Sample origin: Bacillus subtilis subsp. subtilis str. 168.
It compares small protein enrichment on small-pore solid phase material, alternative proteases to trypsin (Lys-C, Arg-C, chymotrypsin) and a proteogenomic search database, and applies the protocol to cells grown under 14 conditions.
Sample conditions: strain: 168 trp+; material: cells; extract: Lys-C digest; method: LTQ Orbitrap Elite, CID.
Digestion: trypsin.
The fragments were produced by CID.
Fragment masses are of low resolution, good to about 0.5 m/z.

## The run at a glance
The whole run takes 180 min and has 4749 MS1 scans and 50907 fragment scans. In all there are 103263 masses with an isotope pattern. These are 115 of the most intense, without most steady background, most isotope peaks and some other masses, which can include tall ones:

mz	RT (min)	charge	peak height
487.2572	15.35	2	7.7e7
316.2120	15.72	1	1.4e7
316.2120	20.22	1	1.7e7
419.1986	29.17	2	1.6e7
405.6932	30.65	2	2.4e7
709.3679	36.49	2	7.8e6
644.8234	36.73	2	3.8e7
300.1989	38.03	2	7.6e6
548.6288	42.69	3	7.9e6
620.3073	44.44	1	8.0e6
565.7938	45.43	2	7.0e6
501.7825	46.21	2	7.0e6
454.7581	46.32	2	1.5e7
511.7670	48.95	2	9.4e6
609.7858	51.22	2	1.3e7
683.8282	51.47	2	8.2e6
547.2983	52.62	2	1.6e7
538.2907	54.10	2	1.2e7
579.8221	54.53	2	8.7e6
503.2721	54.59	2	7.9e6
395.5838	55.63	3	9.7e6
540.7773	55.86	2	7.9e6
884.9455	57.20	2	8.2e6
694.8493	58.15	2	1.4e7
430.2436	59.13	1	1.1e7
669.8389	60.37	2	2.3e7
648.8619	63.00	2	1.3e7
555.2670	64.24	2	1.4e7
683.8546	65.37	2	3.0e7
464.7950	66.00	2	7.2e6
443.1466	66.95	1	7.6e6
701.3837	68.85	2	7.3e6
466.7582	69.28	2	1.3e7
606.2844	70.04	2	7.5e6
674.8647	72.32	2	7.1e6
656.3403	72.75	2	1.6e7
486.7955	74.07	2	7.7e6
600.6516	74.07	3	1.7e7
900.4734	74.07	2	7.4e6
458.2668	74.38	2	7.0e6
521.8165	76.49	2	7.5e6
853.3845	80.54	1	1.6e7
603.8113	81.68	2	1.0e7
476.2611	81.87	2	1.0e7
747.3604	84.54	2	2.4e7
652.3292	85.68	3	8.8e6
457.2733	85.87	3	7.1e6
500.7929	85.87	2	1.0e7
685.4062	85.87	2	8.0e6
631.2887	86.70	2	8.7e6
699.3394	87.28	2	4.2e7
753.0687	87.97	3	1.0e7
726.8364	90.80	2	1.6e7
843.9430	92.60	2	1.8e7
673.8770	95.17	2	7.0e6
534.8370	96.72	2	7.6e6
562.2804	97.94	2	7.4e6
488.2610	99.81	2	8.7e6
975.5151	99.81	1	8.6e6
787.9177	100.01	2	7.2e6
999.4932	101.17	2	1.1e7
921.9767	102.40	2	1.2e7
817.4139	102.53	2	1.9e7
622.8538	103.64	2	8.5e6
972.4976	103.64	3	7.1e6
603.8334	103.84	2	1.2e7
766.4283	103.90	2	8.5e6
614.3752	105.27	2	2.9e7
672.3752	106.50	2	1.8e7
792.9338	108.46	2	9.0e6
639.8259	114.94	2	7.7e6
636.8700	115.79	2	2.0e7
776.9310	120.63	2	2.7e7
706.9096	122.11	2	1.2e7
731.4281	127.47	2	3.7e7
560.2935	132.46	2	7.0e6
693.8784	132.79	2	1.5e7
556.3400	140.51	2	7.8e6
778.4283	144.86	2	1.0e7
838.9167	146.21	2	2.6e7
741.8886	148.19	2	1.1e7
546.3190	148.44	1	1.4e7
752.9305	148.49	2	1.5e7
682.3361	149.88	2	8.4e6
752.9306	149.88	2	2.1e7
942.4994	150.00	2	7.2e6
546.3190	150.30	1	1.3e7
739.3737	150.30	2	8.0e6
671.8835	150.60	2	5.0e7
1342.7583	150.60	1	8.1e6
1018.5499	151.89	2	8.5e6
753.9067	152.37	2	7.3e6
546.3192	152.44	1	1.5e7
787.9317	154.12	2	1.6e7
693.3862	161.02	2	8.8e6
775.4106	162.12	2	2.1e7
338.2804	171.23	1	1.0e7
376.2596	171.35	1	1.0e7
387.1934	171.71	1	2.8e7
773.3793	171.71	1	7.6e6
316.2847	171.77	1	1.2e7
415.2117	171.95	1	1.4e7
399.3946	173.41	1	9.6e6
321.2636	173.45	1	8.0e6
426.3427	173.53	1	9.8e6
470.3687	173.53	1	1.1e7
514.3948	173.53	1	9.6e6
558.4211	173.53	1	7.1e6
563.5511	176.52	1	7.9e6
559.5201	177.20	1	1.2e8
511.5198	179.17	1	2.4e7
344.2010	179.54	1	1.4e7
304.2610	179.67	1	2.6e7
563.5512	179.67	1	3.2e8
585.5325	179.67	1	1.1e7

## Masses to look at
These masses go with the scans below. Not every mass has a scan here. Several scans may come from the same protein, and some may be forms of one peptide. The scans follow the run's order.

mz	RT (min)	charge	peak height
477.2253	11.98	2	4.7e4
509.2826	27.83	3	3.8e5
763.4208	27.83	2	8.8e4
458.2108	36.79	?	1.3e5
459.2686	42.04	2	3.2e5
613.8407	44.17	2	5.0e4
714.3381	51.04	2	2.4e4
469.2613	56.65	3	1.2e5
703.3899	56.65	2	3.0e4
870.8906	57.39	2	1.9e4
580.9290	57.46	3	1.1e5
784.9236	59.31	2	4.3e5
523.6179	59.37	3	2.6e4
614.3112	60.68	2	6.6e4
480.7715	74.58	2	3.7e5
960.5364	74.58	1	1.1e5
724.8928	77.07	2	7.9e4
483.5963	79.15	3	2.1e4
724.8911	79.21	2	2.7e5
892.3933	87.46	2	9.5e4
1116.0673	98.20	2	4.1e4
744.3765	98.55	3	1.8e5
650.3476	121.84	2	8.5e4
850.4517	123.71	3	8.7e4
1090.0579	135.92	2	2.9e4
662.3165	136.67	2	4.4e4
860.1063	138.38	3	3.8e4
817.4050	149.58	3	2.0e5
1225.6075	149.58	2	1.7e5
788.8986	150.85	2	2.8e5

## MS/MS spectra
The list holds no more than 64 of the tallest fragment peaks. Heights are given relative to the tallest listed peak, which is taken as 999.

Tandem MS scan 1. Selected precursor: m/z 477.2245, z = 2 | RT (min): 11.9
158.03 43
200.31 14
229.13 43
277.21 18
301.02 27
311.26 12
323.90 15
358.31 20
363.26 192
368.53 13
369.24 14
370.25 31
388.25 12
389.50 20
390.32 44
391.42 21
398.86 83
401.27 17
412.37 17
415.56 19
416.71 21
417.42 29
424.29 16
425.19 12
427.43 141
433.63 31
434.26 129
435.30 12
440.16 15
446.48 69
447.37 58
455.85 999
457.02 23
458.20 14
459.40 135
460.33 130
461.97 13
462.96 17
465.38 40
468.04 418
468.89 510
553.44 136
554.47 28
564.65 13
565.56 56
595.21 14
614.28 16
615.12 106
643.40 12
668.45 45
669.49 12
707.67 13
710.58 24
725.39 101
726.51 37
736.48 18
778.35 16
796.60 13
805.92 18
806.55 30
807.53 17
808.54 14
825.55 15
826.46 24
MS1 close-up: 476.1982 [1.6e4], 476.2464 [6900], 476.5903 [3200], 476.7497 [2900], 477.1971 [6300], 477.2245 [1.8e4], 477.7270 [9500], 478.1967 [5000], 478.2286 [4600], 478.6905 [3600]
Annotation: 390.32: y3+, 553.44: y4+, 668.45: y5+, 725.39: y6+, 363.26: y6++, 398.86: y7++, 427.43: y8++, 158.03: b2+, 229.13: b3+, 468.04: precursor-H2O++, 554.47: y4+ 13C, 669.49: y5+ 13C, 726.51: y6+ 13C
Leading candidate: [Carbamyl]-GGAGDYSRK (85%); else something else (15%)

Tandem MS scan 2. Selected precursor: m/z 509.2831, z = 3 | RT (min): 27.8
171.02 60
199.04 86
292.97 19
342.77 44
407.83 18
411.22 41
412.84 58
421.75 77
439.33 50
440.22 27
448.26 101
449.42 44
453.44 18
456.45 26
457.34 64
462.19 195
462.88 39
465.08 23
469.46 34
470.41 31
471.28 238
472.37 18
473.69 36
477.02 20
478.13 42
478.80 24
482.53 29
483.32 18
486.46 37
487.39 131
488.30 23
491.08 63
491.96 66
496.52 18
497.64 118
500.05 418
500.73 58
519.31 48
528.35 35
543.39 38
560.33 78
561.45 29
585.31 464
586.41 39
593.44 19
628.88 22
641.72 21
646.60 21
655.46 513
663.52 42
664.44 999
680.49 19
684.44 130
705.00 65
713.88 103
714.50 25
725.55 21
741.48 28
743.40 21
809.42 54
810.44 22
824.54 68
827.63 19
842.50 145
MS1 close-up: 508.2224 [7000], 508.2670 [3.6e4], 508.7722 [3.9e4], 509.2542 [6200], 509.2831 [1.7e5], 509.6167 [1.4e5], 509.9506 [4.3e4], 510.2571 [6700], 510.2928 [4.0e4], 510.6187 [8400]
Annotation: 471.28: y4+, 585.31: y5+, 486.46: y9++, 628.88: y11++, 664.44: y12++, 713.88: y13++, 199.04: b2+, 741.48: b7+, 528.35: b10++, 655.46: y12-H2O++, 462.19: b9-H2O++, 684.44: y6+ or b6+, 842.50: y8+ or b8+, 472.37: y4+ 13C, 586.41: y5+ 13C
Leading candidate: VVAREEGTVNPNLK (99%)

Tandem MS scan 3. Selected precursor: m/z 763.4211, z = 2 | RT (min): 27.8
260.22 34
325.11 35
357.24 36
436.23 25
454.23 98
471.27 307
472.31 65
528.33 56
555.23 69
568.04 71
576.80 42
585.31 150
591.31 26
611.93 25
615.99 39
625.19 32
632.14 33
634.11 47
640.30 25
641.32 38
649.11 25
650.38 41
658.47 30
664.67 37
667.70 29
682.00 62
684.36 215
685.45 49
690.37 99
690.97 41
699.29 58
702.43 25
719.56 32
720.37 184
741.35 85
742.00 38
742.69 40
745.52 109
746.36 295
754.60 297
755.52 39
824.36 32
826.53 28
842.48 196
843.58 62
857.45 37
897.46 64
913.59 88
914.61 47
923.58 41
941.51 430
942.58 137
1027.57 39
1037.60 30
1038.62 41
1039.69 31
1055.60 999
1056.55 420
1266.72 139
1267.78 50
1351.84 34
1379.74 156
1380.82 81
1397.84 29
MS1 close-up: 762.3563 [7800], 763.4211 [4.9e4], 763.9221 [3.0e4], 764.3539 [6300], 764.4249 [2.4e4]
Same neutral mass as scan 2, at another charge and at about the same time. The peaks in common include that scan's b7+, y4+ and y5+.
Annotation: 260.22: y2+, 471.27: y4+, 585.31: y5+, 555.23: b5+, 741.35: b7+, 941.51: b9+, 1055.60: b10+, 1266.72: b12+, 1379.74: b13+, 690.37: b13++, 357.24: y3-NH3+, 454.23: y4-NH3+, 923.58: b9-H2O+, 1037.60: b10-H2O+, 1038.62: b10-NH3+, 913.59: a9+, 1027.57: a10+, 684.36: y6+ or b6+, 842.48: y8+ or b8+, 754.60: precursor-H2O++, 472.31: y4+ 13C, 942.58: b9+ 13C, 1039.69: b10-NH3+ 13C, 1056.55: b10+ 13C, 1267.78: b12+ 13C, 1380.82: b13+ 13C
Leading candidate: VVAREEGTVNPNLK (99%)

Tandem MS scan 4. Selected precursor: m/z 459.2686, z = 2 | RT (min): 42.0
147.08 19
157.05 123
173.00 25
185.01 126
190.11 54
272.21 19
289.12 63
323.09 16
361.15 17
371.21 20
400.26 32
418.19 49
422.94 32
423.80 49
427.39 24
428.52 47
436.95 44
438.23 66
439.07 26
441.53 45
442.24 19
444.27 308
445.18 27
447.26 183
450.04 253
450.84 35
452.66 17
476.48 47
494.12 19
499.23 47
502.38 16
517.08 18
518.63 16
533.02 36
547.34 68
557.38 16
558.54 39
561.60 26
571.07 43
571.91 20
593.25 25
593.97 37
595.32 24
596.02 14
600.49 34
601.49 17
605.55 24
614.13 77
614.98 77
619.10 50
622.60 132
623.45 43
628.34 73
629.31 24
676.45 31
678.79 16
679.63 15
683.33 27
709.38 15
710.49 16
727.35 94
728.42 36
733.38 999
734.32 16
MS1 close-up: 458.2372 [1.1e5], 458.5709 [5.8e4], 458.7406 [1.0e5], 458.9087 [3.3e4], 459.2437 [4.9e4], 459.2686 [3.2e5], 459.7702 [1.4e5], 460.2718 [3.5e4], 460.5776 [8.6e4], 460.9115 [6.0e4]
Annotation: 547.34: y5+, 676.45: y6+, 733.38: y7+, 185.01: b2+, 157.05: a2+, 450.04: precursor-H2O++, 734.32: y7+ 13C
Leading candidate: AIGESVTLK (98%)

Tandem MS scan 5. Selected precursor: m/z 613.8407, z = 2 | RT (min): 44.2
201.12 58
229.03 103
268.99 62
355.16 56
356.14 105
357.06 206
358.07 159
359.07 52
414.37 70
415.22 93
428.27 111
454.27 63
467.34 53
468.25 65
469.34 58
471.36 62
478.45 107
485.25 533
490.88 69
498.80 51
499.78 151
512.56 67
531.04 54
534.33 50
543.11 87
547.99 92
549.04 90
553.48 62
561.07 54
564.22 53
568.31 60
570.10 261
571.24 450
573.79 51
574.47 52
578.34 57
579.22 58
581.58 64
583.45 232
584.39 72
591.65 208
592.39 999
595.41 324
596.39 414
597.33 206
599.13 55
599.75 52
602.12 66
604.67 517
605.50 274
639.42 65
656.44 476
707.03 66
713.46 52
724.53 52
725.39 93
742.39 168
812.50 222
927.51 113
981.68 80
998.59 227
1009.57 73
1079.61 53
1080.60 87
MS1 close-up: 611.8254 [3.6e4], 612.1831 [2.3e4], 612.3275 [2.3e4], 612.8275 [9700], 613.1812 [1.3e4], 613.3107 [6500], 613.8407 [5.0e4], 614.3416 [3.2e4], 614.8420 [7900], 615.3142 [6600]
Annotation: 428.27: y4+, 485.25: y5+, 656.44: y6+, 812.50: y8+, 927.51: y9+, 998.59: y10+, 499.78: y10++, 229.03: b2+, 415.22: b4+, 571.24: b6+, 742.39: b7+, 1009.57: b10+, 1080.60: b11+, 467.34: y5-H2O+, 468.25: y5-NH3+, 639.42: y6-NH3+, 454.27: b5-H2O+, 725.39: b7-NH3+, 604.67: precursor-H2O++
Leading candidate: VEADGVK[Carbamyl]GPIAK (90%)

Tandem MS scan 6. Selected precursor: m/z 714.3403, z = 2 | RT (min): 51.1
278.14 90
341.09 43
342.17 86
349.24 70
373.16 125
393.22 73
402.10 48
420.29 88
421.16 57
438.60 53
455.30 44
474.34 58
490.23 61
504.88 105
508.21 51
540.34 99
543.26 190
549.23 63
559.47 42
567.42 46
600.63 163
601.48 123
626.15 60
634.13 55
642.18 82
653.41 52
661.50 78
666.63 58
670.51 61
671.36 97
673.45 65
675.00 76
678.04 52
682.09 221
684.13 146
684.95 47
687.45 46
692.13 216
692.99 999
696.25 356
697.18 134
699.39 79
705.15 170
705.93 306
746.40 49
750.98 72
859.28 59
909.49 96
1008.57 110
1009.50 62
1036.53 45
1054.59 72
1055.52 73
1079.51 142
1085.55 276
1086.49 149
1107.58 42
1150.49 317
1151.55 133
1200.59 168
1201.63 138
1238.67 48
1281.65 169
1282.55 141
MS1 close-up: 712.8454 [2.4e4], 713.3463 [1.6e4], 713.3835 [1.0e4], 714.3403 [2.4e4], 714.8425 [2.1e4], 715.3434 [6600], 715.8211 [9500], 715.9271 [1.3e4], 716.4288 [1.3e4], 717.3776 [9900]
Annotation: 278.14: y2+, 349.24: y3+, 420.29: y4+, 342.17: y6++, 642.18: y11++, 746.40: b6+, 909.49: b7+, 1008.57: b8+, 504.88: b8++, 1079.51: b9+, 540.34: b9++, 1150.49: b10+, 1281.65: b11+, 705.15: precursor-H2O++, 1009.50: b8+ 13C, 1151.55: b10+ 13C, 1282.55: b11+ 13C
Leading candidate: [Carbamyl]-TMGQREYVAAMK (85%); else something else (15%)

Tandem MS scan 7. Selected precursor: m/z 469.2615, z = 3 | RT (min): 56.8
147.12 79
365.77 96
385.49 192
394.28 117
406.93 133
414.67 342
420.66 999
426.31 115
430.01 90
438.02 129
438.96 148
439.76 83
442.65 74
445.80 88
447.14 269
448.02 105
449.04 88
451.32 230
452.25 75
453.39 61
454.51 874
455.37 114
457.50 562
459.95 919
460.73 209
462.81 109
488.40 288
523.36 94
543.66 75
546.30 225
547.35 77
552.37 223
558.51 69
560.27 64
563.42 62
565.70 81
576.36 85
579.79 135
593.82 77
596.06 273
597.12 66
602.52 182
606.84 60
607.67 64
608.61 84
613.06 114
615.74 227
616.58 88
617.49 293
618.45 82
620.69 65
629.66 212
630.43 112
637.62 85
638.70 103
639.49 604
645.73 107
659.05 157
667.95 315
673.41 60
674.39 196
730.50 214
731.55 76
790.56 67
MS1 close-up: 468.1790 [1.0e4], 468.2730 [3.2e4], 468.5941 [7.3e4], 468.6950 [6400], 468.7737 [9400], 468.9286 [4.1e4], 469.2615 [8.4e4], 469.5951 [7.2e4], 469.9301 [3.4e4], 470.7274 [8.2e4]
Annotation: 147.12: y1+, 602.52: y5+, 406.93: y7++, 488.40: y8++, 552.37: y9++, 596.06: y10++, 639.49: y11++, 667.95: y12++, 445.80: y12+++, 459.95: b9++
Leading candidate: AGSSQYPIDVLKK (99%)

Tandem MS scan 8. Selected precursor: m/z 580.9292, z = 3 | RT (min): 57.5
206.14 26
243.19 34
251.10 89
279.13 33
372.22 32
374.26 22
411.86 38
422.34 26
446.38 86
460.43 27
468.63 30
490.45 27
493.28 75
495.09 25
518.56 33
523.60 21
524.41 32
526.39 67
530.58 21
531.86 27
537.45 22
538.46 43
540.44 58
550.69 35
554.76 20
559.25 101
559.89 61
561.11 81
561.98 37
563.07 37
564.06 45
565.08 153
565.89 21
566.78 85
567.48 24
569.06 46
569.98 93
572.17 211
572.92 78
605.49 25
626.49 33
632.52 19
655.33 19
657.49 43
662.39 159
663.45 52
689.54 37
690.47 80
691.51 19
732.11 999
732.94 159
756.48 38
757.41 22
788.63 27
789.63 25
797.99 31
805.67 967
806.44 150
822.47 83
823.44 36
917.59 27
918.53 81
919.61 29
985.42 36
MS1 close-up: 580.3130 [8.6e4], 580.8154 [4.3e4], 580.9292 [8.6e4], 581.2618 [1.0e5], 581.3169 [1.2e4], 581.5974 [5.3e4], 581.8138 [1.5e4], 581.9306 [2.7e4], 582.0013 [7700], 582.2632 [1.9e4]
Annotation: 662.39: y6+, 822.47: y7+, 411.86: y7++, 985.42: y8+, 493.28: y8++, 732.11: y12++, 805.67: y13++, 279.13: b2+, 756.48: b6+, 460.43: b7++, 540.44: b8++, 626.49: b10++, 797.99: b13++, 251.10: a2+, 663.45: y6+ 13C, 757.41: b6+ 13C, 823.44: y7+ 13C
Leading candidate: MFGRTYYC[Carbamidomethyl]GDITEK (99%)

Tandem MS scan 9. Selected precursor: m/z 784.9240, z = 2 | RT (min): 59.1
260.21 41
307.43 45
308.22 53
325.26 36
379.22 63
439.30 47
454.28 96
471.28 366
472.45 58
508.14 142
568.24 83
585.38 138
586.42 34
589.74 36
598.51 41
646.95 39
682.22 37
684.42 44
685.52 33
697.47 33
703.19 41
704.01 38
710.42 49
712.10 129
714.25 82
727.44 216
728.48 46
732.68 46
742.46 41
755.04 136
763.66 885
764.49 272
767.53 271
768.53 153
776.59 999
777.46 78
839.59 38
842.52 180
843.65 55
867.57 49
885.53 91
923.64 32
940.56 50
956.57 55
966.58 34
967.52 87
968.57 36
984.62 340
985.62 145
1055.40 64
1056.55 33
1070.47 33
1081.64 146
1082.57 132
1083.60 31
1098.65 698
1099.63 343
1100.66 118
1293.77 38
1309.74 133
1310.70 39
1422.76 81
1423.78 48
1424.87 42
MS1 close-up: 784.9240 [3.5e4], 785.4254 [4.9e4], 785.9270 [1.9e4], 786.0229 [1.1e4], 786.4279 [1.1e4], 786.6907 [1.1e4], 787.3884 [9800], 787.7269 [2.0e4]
Compared with scan 3, this peptide measures about 43.01 Da heavier. The peaks in common include that scan's y2+, y4+ and y5+. Shifted by that mass: that scan's b5+ to 598.51, b9+ to 984.62, b10+ to 1098.65, b12+ to 1309.74, b13+ to 1422.76.
Annotation: 260.21: y2+, 471.28: y4+, 585.38: y5+, 684.42: y6+, 842.52: y8+, 1100.66: y10+, 714.25: y13++, 598.51: b5+, 727.44: b6+, 885.53: b8+, 984.62: b9+, 1098.65: b10+, 1309.74: b12+, 1422.76: b13+, 712.10: b13++, 454.28: y4-NH3+, 710.42: b6-NH3+, 867.57: b8-H2O+, 966.58: b9-H2O+, 967.52: b9-NH3+, 1081.64: b10-NH3+, 956.57: a9+, 767.53: y7-H2O+ or b7-NH3+, 472.45: y4+ 13C, 586.42: y5+ 13C, 728.48: b6+ 13C, 843.65: y8+ 13C, 968.57: b9-NH3+ 13C, 985.62: b9+ 13C, 1099.63: b10+ 13C, 1423.78: b13+ 13C
Leading candidate: [Carbamyl]-VVAREEGTVNPNLK (85%); else something else (15%)

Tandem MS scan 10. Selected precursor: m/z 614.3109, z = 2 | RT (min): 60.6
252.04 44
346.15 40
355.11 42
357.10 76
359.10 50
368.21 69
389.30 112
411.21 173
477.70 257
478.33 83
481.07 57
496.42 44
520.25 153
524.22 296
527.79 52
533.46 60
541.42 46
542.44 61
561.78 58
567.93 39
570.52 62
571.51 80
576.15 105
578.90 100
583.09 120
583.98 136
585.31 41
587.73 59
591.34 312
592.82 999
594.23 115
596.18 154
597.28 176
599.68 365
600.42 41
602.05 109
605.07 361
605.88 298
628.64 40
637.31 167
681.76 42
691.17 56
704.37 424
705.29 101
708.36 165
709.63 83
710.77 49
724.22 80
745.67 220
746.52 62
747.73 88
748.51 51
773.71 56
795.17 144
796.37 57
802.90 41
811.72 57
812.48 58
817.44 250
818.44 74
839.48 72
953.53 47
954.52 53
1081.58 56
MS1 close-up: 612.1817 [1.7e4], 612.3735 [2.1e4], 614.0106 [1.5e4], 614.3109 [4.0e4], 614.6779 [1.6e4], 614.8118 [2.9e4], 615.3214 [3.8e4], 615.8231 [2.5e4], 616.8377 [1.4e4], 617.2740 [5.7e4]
Annotation: 389.30: y3+, 520.25: y4+, 591.34: y5+, 704.37: y6+, 817.44: y7+, 954.52: y8+, 542.44: y9++, 411.21: b3+, 524.22: b4+, 637.31: b5+, 708.36: b6+, 839.48: b7+, 953.53: b8+, 1081.58: b9+, 477.70: y8++ or b8++, 605.07: precursor-H2O++, 705.29: y6+ 13C, 818.44: y7+ 13C
Leading candidate: [Carbamyl]-TEHLLAMNQK (85%); else something else (15%)

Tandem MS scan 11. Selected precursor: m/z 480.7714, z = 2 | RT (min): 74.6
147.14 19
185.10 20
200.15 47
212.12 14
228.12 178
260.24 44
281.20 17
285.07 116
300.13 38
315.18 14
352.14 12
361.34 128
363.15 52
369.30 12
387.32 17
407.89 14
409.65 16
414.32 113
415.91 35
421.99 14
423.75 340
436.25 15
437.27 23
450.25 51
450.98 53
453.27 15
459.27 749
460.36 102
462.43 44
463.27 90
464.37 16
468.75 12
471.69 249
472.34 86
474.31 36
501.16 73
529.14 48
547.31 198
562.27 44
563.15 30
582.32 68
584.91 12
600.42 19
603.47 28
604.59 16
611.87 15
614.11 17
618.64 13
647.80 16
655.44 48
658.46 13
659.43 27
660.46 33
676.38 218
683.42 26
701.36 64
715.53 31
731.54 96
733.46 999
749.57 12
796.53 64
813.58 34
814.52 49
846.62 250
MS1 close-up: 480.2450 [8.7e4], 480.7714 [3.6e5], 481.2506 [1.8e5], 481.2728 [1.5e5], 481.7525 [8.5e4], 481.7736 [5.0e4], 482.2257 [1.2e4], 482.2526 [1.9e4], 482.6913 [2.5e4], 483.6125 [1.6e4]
Relative to scan 4, this peptide measures about 43.01 Da heavier. The peaks in common include scan 4's y5+, y6+ and y7+. Moved by the same mass: that scan's b2+ to 228.12.
Annotation: 260.24: y2+, 361.34: y3+, 547.31: y5+, 676.38: y6+, 733.46: y7+, 846.62: y8+, 423.75: y8++, 228.12: b2+, 285.07: b3+, 414.32: b4+, 501.16: b5+, 701.36: b7+, 814.52: b8+, 659.43: y6-NH3+, 715.53: y7-H2O+, 582.32: b6-H2O+, 683.42: b7-H2O+, 796.53: b8-H2O+, 200.15: a2+, 471.69: precursor-H2O++
Leading candidate: [Carbamyl]-AIGESVTLK (85%); else something else (15%)

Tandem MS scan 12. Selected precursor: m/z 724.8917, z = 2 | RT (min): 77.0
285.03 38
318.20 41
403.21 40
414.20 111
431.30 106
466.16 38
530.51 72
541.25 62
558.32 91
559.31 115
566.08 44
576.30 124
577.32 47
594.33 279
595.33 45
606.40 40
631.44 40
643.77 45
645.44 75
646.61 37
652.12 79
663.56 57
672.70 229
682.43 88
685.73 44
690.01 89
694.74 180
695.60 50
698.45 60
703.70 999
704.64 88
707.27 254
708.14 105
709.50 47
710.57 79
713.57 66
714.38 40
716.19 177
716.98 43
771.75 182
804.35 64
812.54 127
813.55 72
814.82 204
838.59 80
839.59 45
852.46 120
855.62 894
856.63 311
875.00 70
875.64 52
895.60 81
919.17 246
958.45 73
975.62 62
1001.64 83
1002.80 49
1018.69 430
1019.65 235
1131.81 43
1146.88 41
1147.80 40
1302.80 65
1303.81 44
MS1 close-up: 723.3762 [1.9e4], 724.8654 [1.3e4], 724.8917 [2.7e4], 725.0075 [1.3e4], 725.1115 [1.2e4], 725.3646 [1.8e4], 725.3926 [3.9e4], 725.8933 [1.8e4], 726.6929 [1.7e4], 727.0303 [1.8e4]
Annotation: 318.20: y2+, 530.51: y4+, 645.44: y5+, 855.62: y7+, 1018.69: y8+, 1146.88: y9+, 594.33: b6+, 804.35: b8+, 838.59: y7-NH3+, 1001.64: y8-NH3+, 414.20: b5-NH3+, 576.30: b6-H2O+, 403.21: a5+, 431.30: b5+ or y3+, 716.19: precursor-H2O++, 595.33: b6+ 13C, 646.61: y5+ 13C, 839.59: y7-NH3+ 13C, 856.63: y7+ 13C, 1002.80: y8-NH3+ 13C, 1019.65: y8+ 13C
Leading candidate: AGSSQYPIDVLK[Carbamyl]K (90%)

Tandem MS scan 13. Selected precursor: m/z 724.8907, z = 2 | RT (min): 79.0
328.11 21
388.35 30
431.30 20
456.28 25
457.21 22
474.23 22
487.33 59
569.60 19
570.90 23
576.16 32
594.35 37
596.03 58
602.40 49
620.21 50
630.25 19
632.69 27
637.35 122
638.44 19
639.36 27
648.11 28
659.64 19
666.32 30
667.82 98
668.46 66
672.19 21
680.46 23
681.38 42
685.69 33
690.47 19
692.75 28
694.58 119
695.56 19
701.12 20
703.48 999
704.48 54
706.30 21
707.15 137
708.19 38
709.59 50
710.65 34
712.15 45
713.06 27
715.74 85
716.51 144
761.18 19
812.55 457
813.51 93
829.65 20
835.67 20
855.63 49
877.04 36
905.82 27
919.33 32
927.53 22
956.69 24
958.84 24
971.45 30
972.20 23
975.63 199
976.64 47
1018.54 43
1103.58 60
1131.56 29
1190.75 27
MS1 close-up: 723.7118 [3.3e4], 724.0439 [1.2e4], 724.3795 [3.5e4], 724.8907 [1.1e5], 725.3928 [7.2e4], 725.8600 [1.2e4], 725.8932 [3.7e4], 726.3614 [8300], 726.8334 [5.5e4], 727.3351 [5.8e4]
Annotation: 388.35: y3+, 487.33: y4+, 602.40: y5+, 812.55: y7+, 975.63: y8+, 1103.58: y9+, 1190.75: y10+, 667.82: y12++, 474.23: b5+, 637.35: b6+, 328.11: b4-H2O+, 456.28: b5-H2O+, 620.21: b6-NH3+, 638.44: b6+ 13C, 813.51: y7+ 13C, 976.64: y8+ 13C
Leading candidate: [Carbamyl]-AGSSQYPIDVLKK (85%); else something else (15%)

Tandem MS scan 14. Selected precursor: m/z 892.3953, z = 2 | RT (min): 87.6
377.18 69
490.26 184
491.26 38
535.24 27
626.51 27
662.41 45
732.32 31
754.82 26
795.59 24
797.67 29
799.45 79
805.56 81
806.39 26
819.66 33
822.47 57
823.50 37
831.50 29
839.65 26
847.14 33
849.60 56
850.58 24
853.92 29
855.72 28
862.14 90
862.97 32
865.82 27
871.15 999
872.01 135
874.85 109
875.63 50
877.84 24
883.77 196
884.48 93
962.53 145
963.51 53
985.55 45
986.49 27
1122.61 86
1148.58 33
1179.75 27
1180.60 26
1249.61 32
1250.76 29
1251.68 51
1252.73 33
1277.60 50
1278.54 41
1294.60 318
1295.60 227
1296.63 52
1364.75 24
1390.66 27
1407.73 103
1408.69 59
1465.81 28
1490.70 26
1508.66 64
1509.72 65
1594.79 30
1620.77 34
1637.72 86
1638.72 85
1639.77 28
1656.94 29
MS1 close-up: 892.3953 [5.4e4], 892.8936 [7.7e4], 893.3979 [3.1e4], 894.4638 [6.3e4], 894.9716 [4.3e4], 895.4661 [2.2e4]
Compared with scan 8, this peptide measures about 43.01 Da heavier. The peaks in common include that scan's y6+, y7+, y8+ and y13++. Moved by the same mass: that scan's b6+ to 799.45.
Annotation: 377.18: y3+, 490.26: y4+, 662.41: y6+, 822.47: y7+, 985.55: y8+, 1148.58: y9+, 1249.61: y10+, 805.56: y13++, 535.24: b4+, 799.45: b6+, 962.53: b7+, 1122.61: b8+, 1294.60: b10+, 1407.73: b11+, 1508.66: b12+, 1637.72: b13+, 1277.60: b10-NH3+, 1390.66: b11-NH3+, 1490.70: b12-H2O+, 1620.77: b13-NH3+, 883.77: precursor-H2O++, 491.26: y4+ 13C, 823.50: y7+ 13C, 963.51: b7+ 13C, 986.49: y8+ 13C, 1250.76: y10+ 13C, 1278.54: b10-NH3+ 13C, 1295.60: b10+ 13C, 1408.69: b11+ 13C, 1509.72: b12+ 13C, 1638.72: b13+ 13C
Leading candidate: [Carbamyl]-MFGRTYYC[Carbamidomethyl]GDITEK (90%)

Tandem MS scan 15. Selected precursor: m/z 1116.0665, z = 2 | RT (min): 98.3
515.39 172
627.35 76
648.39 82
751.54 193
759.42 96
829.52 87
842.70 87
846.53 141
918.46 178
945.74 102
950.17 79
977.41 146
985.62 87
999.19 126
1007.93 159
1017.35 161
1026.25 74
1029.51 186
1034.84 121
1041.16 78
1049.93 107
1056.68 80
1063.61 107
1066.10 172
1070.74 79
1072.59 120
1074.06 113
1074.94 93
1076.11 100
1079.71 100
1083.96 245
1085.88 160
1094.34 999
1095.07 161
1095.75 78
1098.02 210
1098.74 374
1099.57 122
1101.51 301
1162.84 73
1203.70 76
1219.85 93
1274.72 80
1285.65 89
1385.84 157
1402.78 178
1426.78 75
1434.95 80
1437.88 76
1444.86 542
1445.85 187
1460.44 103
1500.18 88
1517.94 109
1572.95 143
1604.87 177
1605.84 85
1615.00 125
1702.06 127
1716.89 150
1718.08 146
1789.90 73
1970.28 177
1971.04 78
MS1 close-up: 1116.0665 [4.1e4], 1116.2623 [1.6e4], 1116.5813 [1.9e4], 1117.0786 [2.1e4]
Annotation: 515.39: y4+, 759.42: y6+, 846.53: y7+, 945.74: y8+, 1203.70: y10+, 1274.72: y11+, 1402.78: y12+, 1517.94: y13+, 1604.87: y14+, 1017.35: y18++, 627.35: b6+, 829.52: b8+, 1716.89: b16+, 1444.86: a14+, 1056.68: y9-H2O+ or y19-H2O++, 1385.84: b13+ or y12-NH3+, 1605.84: y14+ 13C
Leading candidate: TPPFAISDQAEEVSEDVRLK (99%)

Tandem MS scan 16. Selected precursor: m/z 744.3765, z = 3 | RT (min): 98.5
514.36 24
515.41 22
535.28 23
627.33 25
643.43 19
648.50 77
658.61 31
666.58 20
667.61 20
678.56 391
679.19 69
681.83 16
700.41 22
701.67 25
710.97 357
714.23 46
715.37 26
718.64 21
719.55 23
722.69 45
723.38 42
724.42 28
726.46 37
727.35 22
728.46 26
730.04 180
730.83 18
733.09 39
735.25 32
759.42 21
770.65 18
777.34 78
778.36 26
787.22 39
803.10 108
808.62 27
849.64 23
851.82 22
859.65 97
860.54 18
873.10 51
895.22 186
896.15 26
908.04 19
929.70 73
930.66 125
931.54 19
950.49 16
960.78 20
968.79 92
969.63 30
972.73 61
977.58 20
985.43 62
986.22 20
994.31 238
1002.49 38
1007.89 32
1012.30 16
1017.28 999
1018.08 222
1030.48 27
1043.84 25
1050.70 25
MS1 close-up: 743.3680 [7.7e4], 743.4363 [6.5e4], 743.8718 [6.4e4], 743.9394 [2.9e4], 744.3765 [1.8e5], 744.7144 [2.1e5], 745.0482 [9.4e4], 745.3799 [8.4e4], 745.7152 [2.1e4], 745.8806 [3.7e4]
Annotation: 803.10: y14++, 859.65: y15++, 895.22: y16++, 968.79: y17++, 1017.28: y18++, 678.56: y18+++, 710.97: y19+++, 514.36: b5+, 627.33: b6+, 714.23: b7+, 715.37: b7+ 13C
Leading candidate: TPPFAISDQAEEVSEDVRLK (99%)

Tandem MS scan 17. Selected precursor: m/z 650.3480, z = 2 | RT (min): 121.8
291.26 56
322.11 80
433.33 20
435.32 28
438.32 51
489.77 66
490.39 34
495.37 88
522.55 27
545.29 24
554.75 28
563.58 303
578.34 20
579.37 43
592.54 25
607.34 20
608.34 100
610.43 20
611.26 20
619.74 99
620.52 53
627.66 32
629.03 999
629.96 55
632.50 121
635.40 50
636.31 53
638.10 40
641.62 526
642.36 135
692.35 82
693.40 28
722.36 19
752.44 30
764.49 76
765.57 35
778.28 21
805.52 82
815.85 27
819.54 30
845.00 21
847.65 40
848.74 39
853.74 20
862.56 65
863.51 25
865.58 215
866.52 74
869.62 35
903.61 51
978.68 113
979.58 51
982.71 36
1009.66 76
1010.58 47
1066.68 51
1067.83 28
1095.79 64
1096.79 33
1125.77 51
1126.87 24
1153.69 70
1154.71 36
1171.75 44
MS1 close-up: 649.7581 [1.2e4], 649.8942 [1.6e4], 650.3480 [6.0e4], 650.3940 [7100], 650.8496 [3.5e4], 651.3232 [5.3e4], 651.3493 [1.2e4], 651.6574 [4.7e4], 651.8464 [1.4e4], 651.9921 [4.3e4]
Annotation: 291.26: y3+, 438.32: y4+, 495.37: y5+, 608.34: y6+, 764.49: y7+, 865.58: y8+, 978.68: y9+, 1125.77: y10+, 563.58: y10++, 322.11: b2+, 435.32: b3+, 692.35: b5+, 805.52: b6+, 862.56: b7+, 1009.66: b8+, 1066.68: b9+, 1153.69: b10+, 847.65: y8-H2O+, 641.62: precursor-H2O++, 693.40: b5+ 13C, 765.57: y7+ 13C, 863.51: b7+ 13C, 866.52: y8+ 13C, 979.58: y9+ 13C, 1010.58: b8+ 13C, 1067.83: b9+ 13C, 1126.87: y10+ 13C, 1154.71: b10+ 13C
Leading candidate: [Carbamyl]-MFLTRLGFGSK (90%)

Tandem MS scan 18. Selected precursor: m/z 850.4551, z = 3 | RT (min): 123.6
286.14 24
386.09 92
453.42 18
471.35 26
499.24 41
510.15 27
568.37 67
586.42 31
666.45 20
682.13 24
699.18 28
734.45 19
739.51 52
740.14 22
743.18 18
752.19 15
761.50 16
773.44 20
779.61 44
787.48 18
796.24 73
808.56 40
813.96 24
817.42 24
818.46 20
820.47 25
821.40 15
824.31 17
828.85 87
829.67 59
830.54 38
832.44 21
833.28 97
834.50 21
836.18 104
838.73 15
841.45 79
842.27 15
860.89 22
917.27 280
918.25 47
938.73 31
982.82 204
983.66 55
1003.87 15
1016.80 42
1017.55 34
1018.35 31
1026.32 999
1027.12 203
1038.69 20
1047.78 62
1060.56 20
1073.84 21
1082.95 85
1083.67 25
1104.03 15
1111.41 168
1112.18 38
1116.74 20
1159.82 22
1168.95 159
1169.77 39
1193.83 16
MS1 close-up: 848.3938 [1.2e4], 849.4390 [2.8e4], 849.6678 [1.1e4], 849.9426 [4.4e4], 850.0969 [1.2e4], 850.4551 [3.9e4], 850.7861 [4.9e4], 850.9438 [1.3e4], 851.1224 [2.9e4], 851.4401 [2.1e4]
Annotation: 820.47: y7+, 682.13: y12++, 917.27: y16++, 982.82: y17++, 1026.32: y18++, 1082.95: y19++, 1111.41: y20++, 1168.95: y21++, 386.09: b4+, 499.24: b5+, 586.42: b6+, 1060.56: b19++, 821.40: y7+ 13C
Leading candidate: [Carbamyl]-GIDGISMIELDQTDVVRHPLVAK (85%); else something else (15%)

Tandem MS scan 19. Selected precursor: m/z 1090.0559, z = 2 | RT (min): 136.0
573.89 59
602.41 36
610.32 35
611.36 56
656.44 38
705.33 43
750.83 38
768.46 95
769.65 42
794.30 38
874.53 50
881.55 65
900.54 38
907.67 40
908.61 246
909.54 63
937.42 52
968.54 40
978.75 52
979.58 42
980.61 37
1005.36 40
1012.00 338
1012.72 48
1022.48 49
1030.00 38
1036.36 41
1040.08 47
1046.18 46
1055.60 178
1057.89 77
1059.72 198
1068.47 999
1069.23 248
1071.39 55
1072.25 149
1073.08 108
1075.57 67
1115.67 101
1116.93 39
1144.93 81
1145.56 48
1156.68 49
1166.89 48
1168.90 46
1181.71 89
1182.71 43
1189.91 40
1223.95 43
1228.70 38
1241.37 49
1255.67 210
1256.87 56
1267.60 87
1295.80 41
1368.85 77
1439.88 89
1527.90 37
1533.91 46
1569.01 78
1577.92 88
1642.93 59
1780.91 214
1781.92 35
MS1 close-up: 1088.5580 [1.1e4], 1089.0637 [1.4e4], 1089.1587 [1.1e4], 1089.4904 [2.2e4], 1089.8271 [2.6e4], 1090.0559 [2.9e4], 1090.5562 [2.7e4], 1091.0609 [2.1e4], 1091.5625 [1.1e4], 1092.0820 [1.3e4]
Annotation: 908.61: y8+, 1055.60: y9+, 1168.90: y10+, 1255.67: y11+, 1368.85: y12+, 1439.88: y13+, 1569.01: y14+, 1780.91: y16+, 1012.00: y18++, 611.36: b5+, 907.67: b8-NH3+, 909.54: y8+ 13C, 1256.87: y11+ 13C, 1781.92: y16+ 13C
Leading candidate: [Carbamyl]-LKNPDEALSLFGNQDSFLK (35%); else something else (65%)

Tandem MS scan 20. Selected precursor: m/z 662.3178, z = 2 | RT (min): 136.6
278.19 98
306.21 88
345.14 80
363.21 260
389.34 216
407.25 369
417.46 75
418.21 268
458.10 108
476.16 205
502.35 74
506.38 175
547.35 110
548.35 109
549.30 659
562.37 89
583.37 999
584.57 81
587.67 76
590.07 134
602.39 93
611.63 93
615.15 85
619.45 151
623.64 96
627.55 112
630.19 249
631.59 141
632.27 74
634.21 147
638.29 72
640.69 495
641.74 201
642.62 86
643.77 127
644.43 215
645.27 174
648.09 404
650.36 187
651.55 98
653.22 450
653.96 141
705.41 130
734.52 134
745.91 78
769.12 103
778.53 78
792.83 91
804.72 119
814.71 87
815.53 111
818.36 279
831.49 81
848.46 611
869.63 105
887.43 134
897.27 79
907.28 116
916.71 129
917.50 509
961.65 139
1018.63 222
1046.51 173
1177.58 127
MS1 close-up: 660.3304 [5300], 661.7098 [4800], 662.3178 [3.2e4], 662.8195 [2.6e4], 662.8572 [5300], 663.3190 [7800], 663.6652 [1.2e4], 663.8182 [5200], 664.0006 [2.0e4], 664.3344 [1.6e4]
Annotation: 407.25: y3+, 506.38: y4+, 619.45: y5+, 734.52: y6+, 848.46: y7+, 961.65: y8+, 1018.63: y9+, 583.37: y10++, 306.21: b2+, 363.21: b3+, 476.16: b4+, 705.41: b6+, 818.36: b7+, 917.50: b8+, 1046.51: b9+, 1177.58: b10+, 602.39: y5-NH3+, 831.49: y7-NH3+, 345.14: b3-H2O+, 278.19: y2+ or a2+, 653.22: precursor-H2O++
Leading candidate: [Carbamyl]-DFGLNDIVEMK (90%)

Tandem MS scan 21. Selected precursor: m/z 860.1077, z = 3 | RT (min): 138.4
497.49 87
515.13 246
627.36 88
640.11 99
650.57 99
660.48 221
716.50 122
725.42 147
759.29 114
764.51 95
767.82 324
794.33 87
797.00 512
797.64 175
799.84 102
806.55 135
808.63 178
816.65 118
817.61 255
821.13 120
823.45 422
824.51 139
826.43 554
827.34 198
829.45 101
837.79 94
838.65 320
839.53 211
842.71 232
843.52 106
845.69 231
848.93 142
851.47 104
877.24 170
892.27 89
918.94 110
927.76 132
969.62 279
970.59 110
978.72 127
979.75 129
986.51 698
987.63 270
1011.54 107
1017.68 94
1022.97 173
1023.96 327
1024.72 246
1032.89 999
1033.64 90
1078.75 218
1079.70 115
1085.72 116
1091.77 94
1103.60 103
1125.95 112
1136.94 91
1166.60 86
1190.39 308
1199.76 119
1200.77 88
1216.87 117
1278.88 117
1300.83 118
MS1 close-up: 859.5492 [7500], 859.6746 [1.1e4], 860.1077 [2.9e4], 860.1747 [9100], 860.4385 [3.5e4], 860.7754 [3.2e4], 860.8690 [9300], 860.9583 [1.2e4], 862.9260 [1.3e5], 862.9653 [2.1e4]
Annotation: 660.48: y5+, 823.45: y6+, 986.51: y7+, 1085.72: y8+, 1199.76: y9+, 877.24: y14++, 927.76: y15++, 1032.89: y17++, 1125.95: y19++, 1190.39: y20++, 725.42: b7+, 826.43: b8+, 640.11: b12++, 797.00: b15++, 1017.68: b18++, 1216.87: b21++, 824.51: y6+ 13C, 827.34: b8+ 13C, 987.63: y7+ 13C, 1200.77: y9+ 13C
Leading candidate: AQEGEPLTPELLTNVYYDLNK[Carbamyl]K (90%)

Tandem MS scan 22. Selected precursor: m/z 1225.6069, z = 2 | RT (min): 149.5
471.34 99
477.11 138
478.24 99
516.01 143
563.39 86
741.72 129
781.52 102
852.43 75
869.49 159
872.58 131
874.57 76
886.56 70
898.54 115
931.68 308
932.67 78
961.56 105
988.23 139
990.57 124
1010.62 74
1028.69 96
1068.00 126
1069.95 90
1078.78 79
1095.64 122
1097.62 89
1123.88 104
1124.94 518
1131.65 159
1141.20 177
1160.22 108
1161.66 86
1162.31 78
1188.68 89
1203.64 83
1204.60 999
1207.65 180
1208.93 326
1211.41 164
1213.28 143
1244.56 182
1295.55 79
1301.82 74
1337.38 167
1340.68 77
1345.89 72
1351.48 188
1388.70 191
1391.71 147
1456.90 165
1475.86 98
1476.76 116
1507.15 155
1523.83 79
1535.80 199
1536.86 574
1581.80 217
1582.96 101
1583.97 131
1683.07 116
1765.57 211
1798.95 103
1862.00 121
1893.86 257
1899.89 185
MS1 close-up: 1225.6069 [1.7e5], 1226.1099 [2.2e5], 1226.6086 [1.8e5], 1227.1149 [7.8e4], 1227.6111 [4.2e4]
Annotation: 1028.69: y8+, 1581.80: y13+, 1683.07: y14+, 898.54: y15++, 869.49: b8+, 1095.64: b10+, 1208.93: b11+, 1536.86: b14+, 1798.95: b16+, 471.34: y4-H2O+, 1010.62: y8-H2O+, 852.43: b8-NH3+, 1078.78: b10-NH3+, 1582.96: y13+ 13C
Leading candidate: [Carbamyl]-AQEGEPLTPELLTNVYYDLNK (40%); else something else (60%)

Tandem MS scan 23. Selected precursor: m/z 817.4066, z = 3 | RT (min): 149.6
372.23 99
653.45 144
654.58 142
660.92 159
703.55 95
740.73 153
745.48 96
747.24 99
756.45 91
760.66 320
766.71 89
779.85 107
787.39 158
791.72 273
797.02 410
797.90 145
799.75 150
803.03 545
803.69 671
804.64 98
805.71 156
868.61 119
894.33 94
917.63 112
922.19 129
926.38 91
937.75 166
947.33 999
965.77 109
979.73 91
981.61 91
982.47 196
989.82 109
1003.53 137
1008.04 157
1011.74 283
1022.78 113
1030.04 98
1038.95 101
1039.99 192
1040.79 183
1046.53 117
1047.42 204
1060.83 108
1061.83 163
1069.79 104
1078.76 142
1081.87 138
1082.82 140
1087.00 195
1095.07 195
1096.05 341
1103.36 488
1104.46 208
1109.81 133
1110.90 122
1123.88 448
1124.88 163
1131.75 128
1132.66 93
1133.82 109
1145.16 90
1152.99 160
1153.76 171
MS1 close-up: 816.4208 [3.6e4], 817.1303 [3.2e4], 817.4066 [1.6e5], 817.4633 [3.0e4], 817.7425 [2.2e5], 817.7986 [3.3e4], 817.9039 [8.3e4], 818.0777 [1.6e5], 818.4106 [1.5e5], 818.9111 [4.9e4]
Annotation: -
Leading candidate: no reliable match

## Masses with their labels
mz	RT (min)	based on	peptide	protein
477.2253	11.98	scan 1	[Carbamyl]-GGAGDYSRK	aspS
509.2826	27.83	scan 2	VVAREEGTVNPNLK	aspS
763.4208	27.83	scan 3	VVAREEGTVNPNLK	aspS
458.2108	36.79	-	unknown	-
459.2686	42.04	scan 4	AIGESVTLK	aspS
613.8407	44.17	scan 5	VEADGVK[Carbamyl]GPIAK	aspS
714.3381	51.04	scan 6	[Carbamyl]-TMGQREYVAAMK	phoH
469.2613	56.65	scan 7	AGSSQYPIDVLKK	pepF
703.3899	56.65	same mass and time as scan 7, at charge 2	AGSSQYPIDVLKK	pepF
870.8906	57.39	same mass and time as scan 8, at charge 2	MFGRTYYC[Carbamidomethyl]GDITEK	aspS
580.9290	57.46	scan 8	MFGRTYYC[Carbamidomethyl]GDITEK	aspS
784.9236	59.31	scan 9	[Carbamyl]-VVAREEGTVNPNLK	aspS
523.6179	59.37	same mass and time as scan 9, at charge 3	[Carbamyl]-VVAREEGTVNPNLK	aspS
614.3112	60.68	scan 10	[Carbamyl]-TEHLLAMNQK	phoH
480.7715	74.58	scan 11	[Carbamyl]-AIGESVTLK	aspS
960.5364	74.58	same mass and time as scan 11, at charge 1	[Carbamyl]-AIGESVTLK	aspS
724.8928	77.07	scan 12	AGSSQYPIDVLK[Carbamyl]K	pepF
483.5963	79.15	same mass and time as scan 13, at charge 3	[Carbamyl]-AGSSQYPIDVLKK	pepF
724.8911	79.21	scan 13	[Carbamyl]-AGSSQYPIDVLKK	pepF
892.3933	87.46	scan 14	[Carbamyl]-MFGRTYYC[Carbamidomethyl]GDITEK	aspS
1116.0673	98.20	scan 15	TPPFAISDQAEEVSEDVRLK	aspS
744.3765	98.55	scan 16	TPPFAISDQAEEVSEDVRLK	aspS
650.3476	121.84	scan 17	[Carbamyl]-MFLTRLGFGSK	phoH
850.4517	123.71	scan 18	[Carbamyl]-GIDGISMIELDQTDVVRHPLVAK	phoH
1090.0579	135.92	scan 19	[Carbamyl]-LKNPDEALSLFGNQDSFLK (only a guess)	phoH, if the peptide is right
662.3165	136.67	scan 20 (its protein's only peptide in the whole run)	[Carbamyl]-DFGLNDIVEMK	yyzM (rests on one peptide)
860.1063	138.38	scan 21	AQEGEPLTPELLTNVYYDLNK[Carbamyl]K	pepF
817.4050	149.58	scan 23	unknown	-
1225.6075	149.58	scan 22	[Carbamyl]-AQEGEPLTPELLTNVYYDLNK (only a guess)	pepF, if the peptide is right
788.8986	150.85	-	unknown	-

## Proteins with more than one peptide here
- Scans 1, 2, 3, 4, 5, 8, 9, 11, 14, 15 and 16: 6 peptides of Aspartate--tRNA(Asp/Asn) ligase (aspS, O32038). These scans cover residues 1-23, 78-91, 110-129, 331-339 and 361-372 of its 592 residues.
- Scans 6, 10, 17 and 18: 4 peptides of PhoH-like protein (phoH, P46343). These scans cover residues 2-11, 117-128, 249-259 and 288-310 of its 319 residues. Scan 19 may belong here too.
- Scans 7, 12, 13 and 21: 2 peptides of Oligopeptidase PepF (pepF, O31605). These scans cover residues 540-561 and 623-635 of its 670 residues. Scan 22 may belong here too.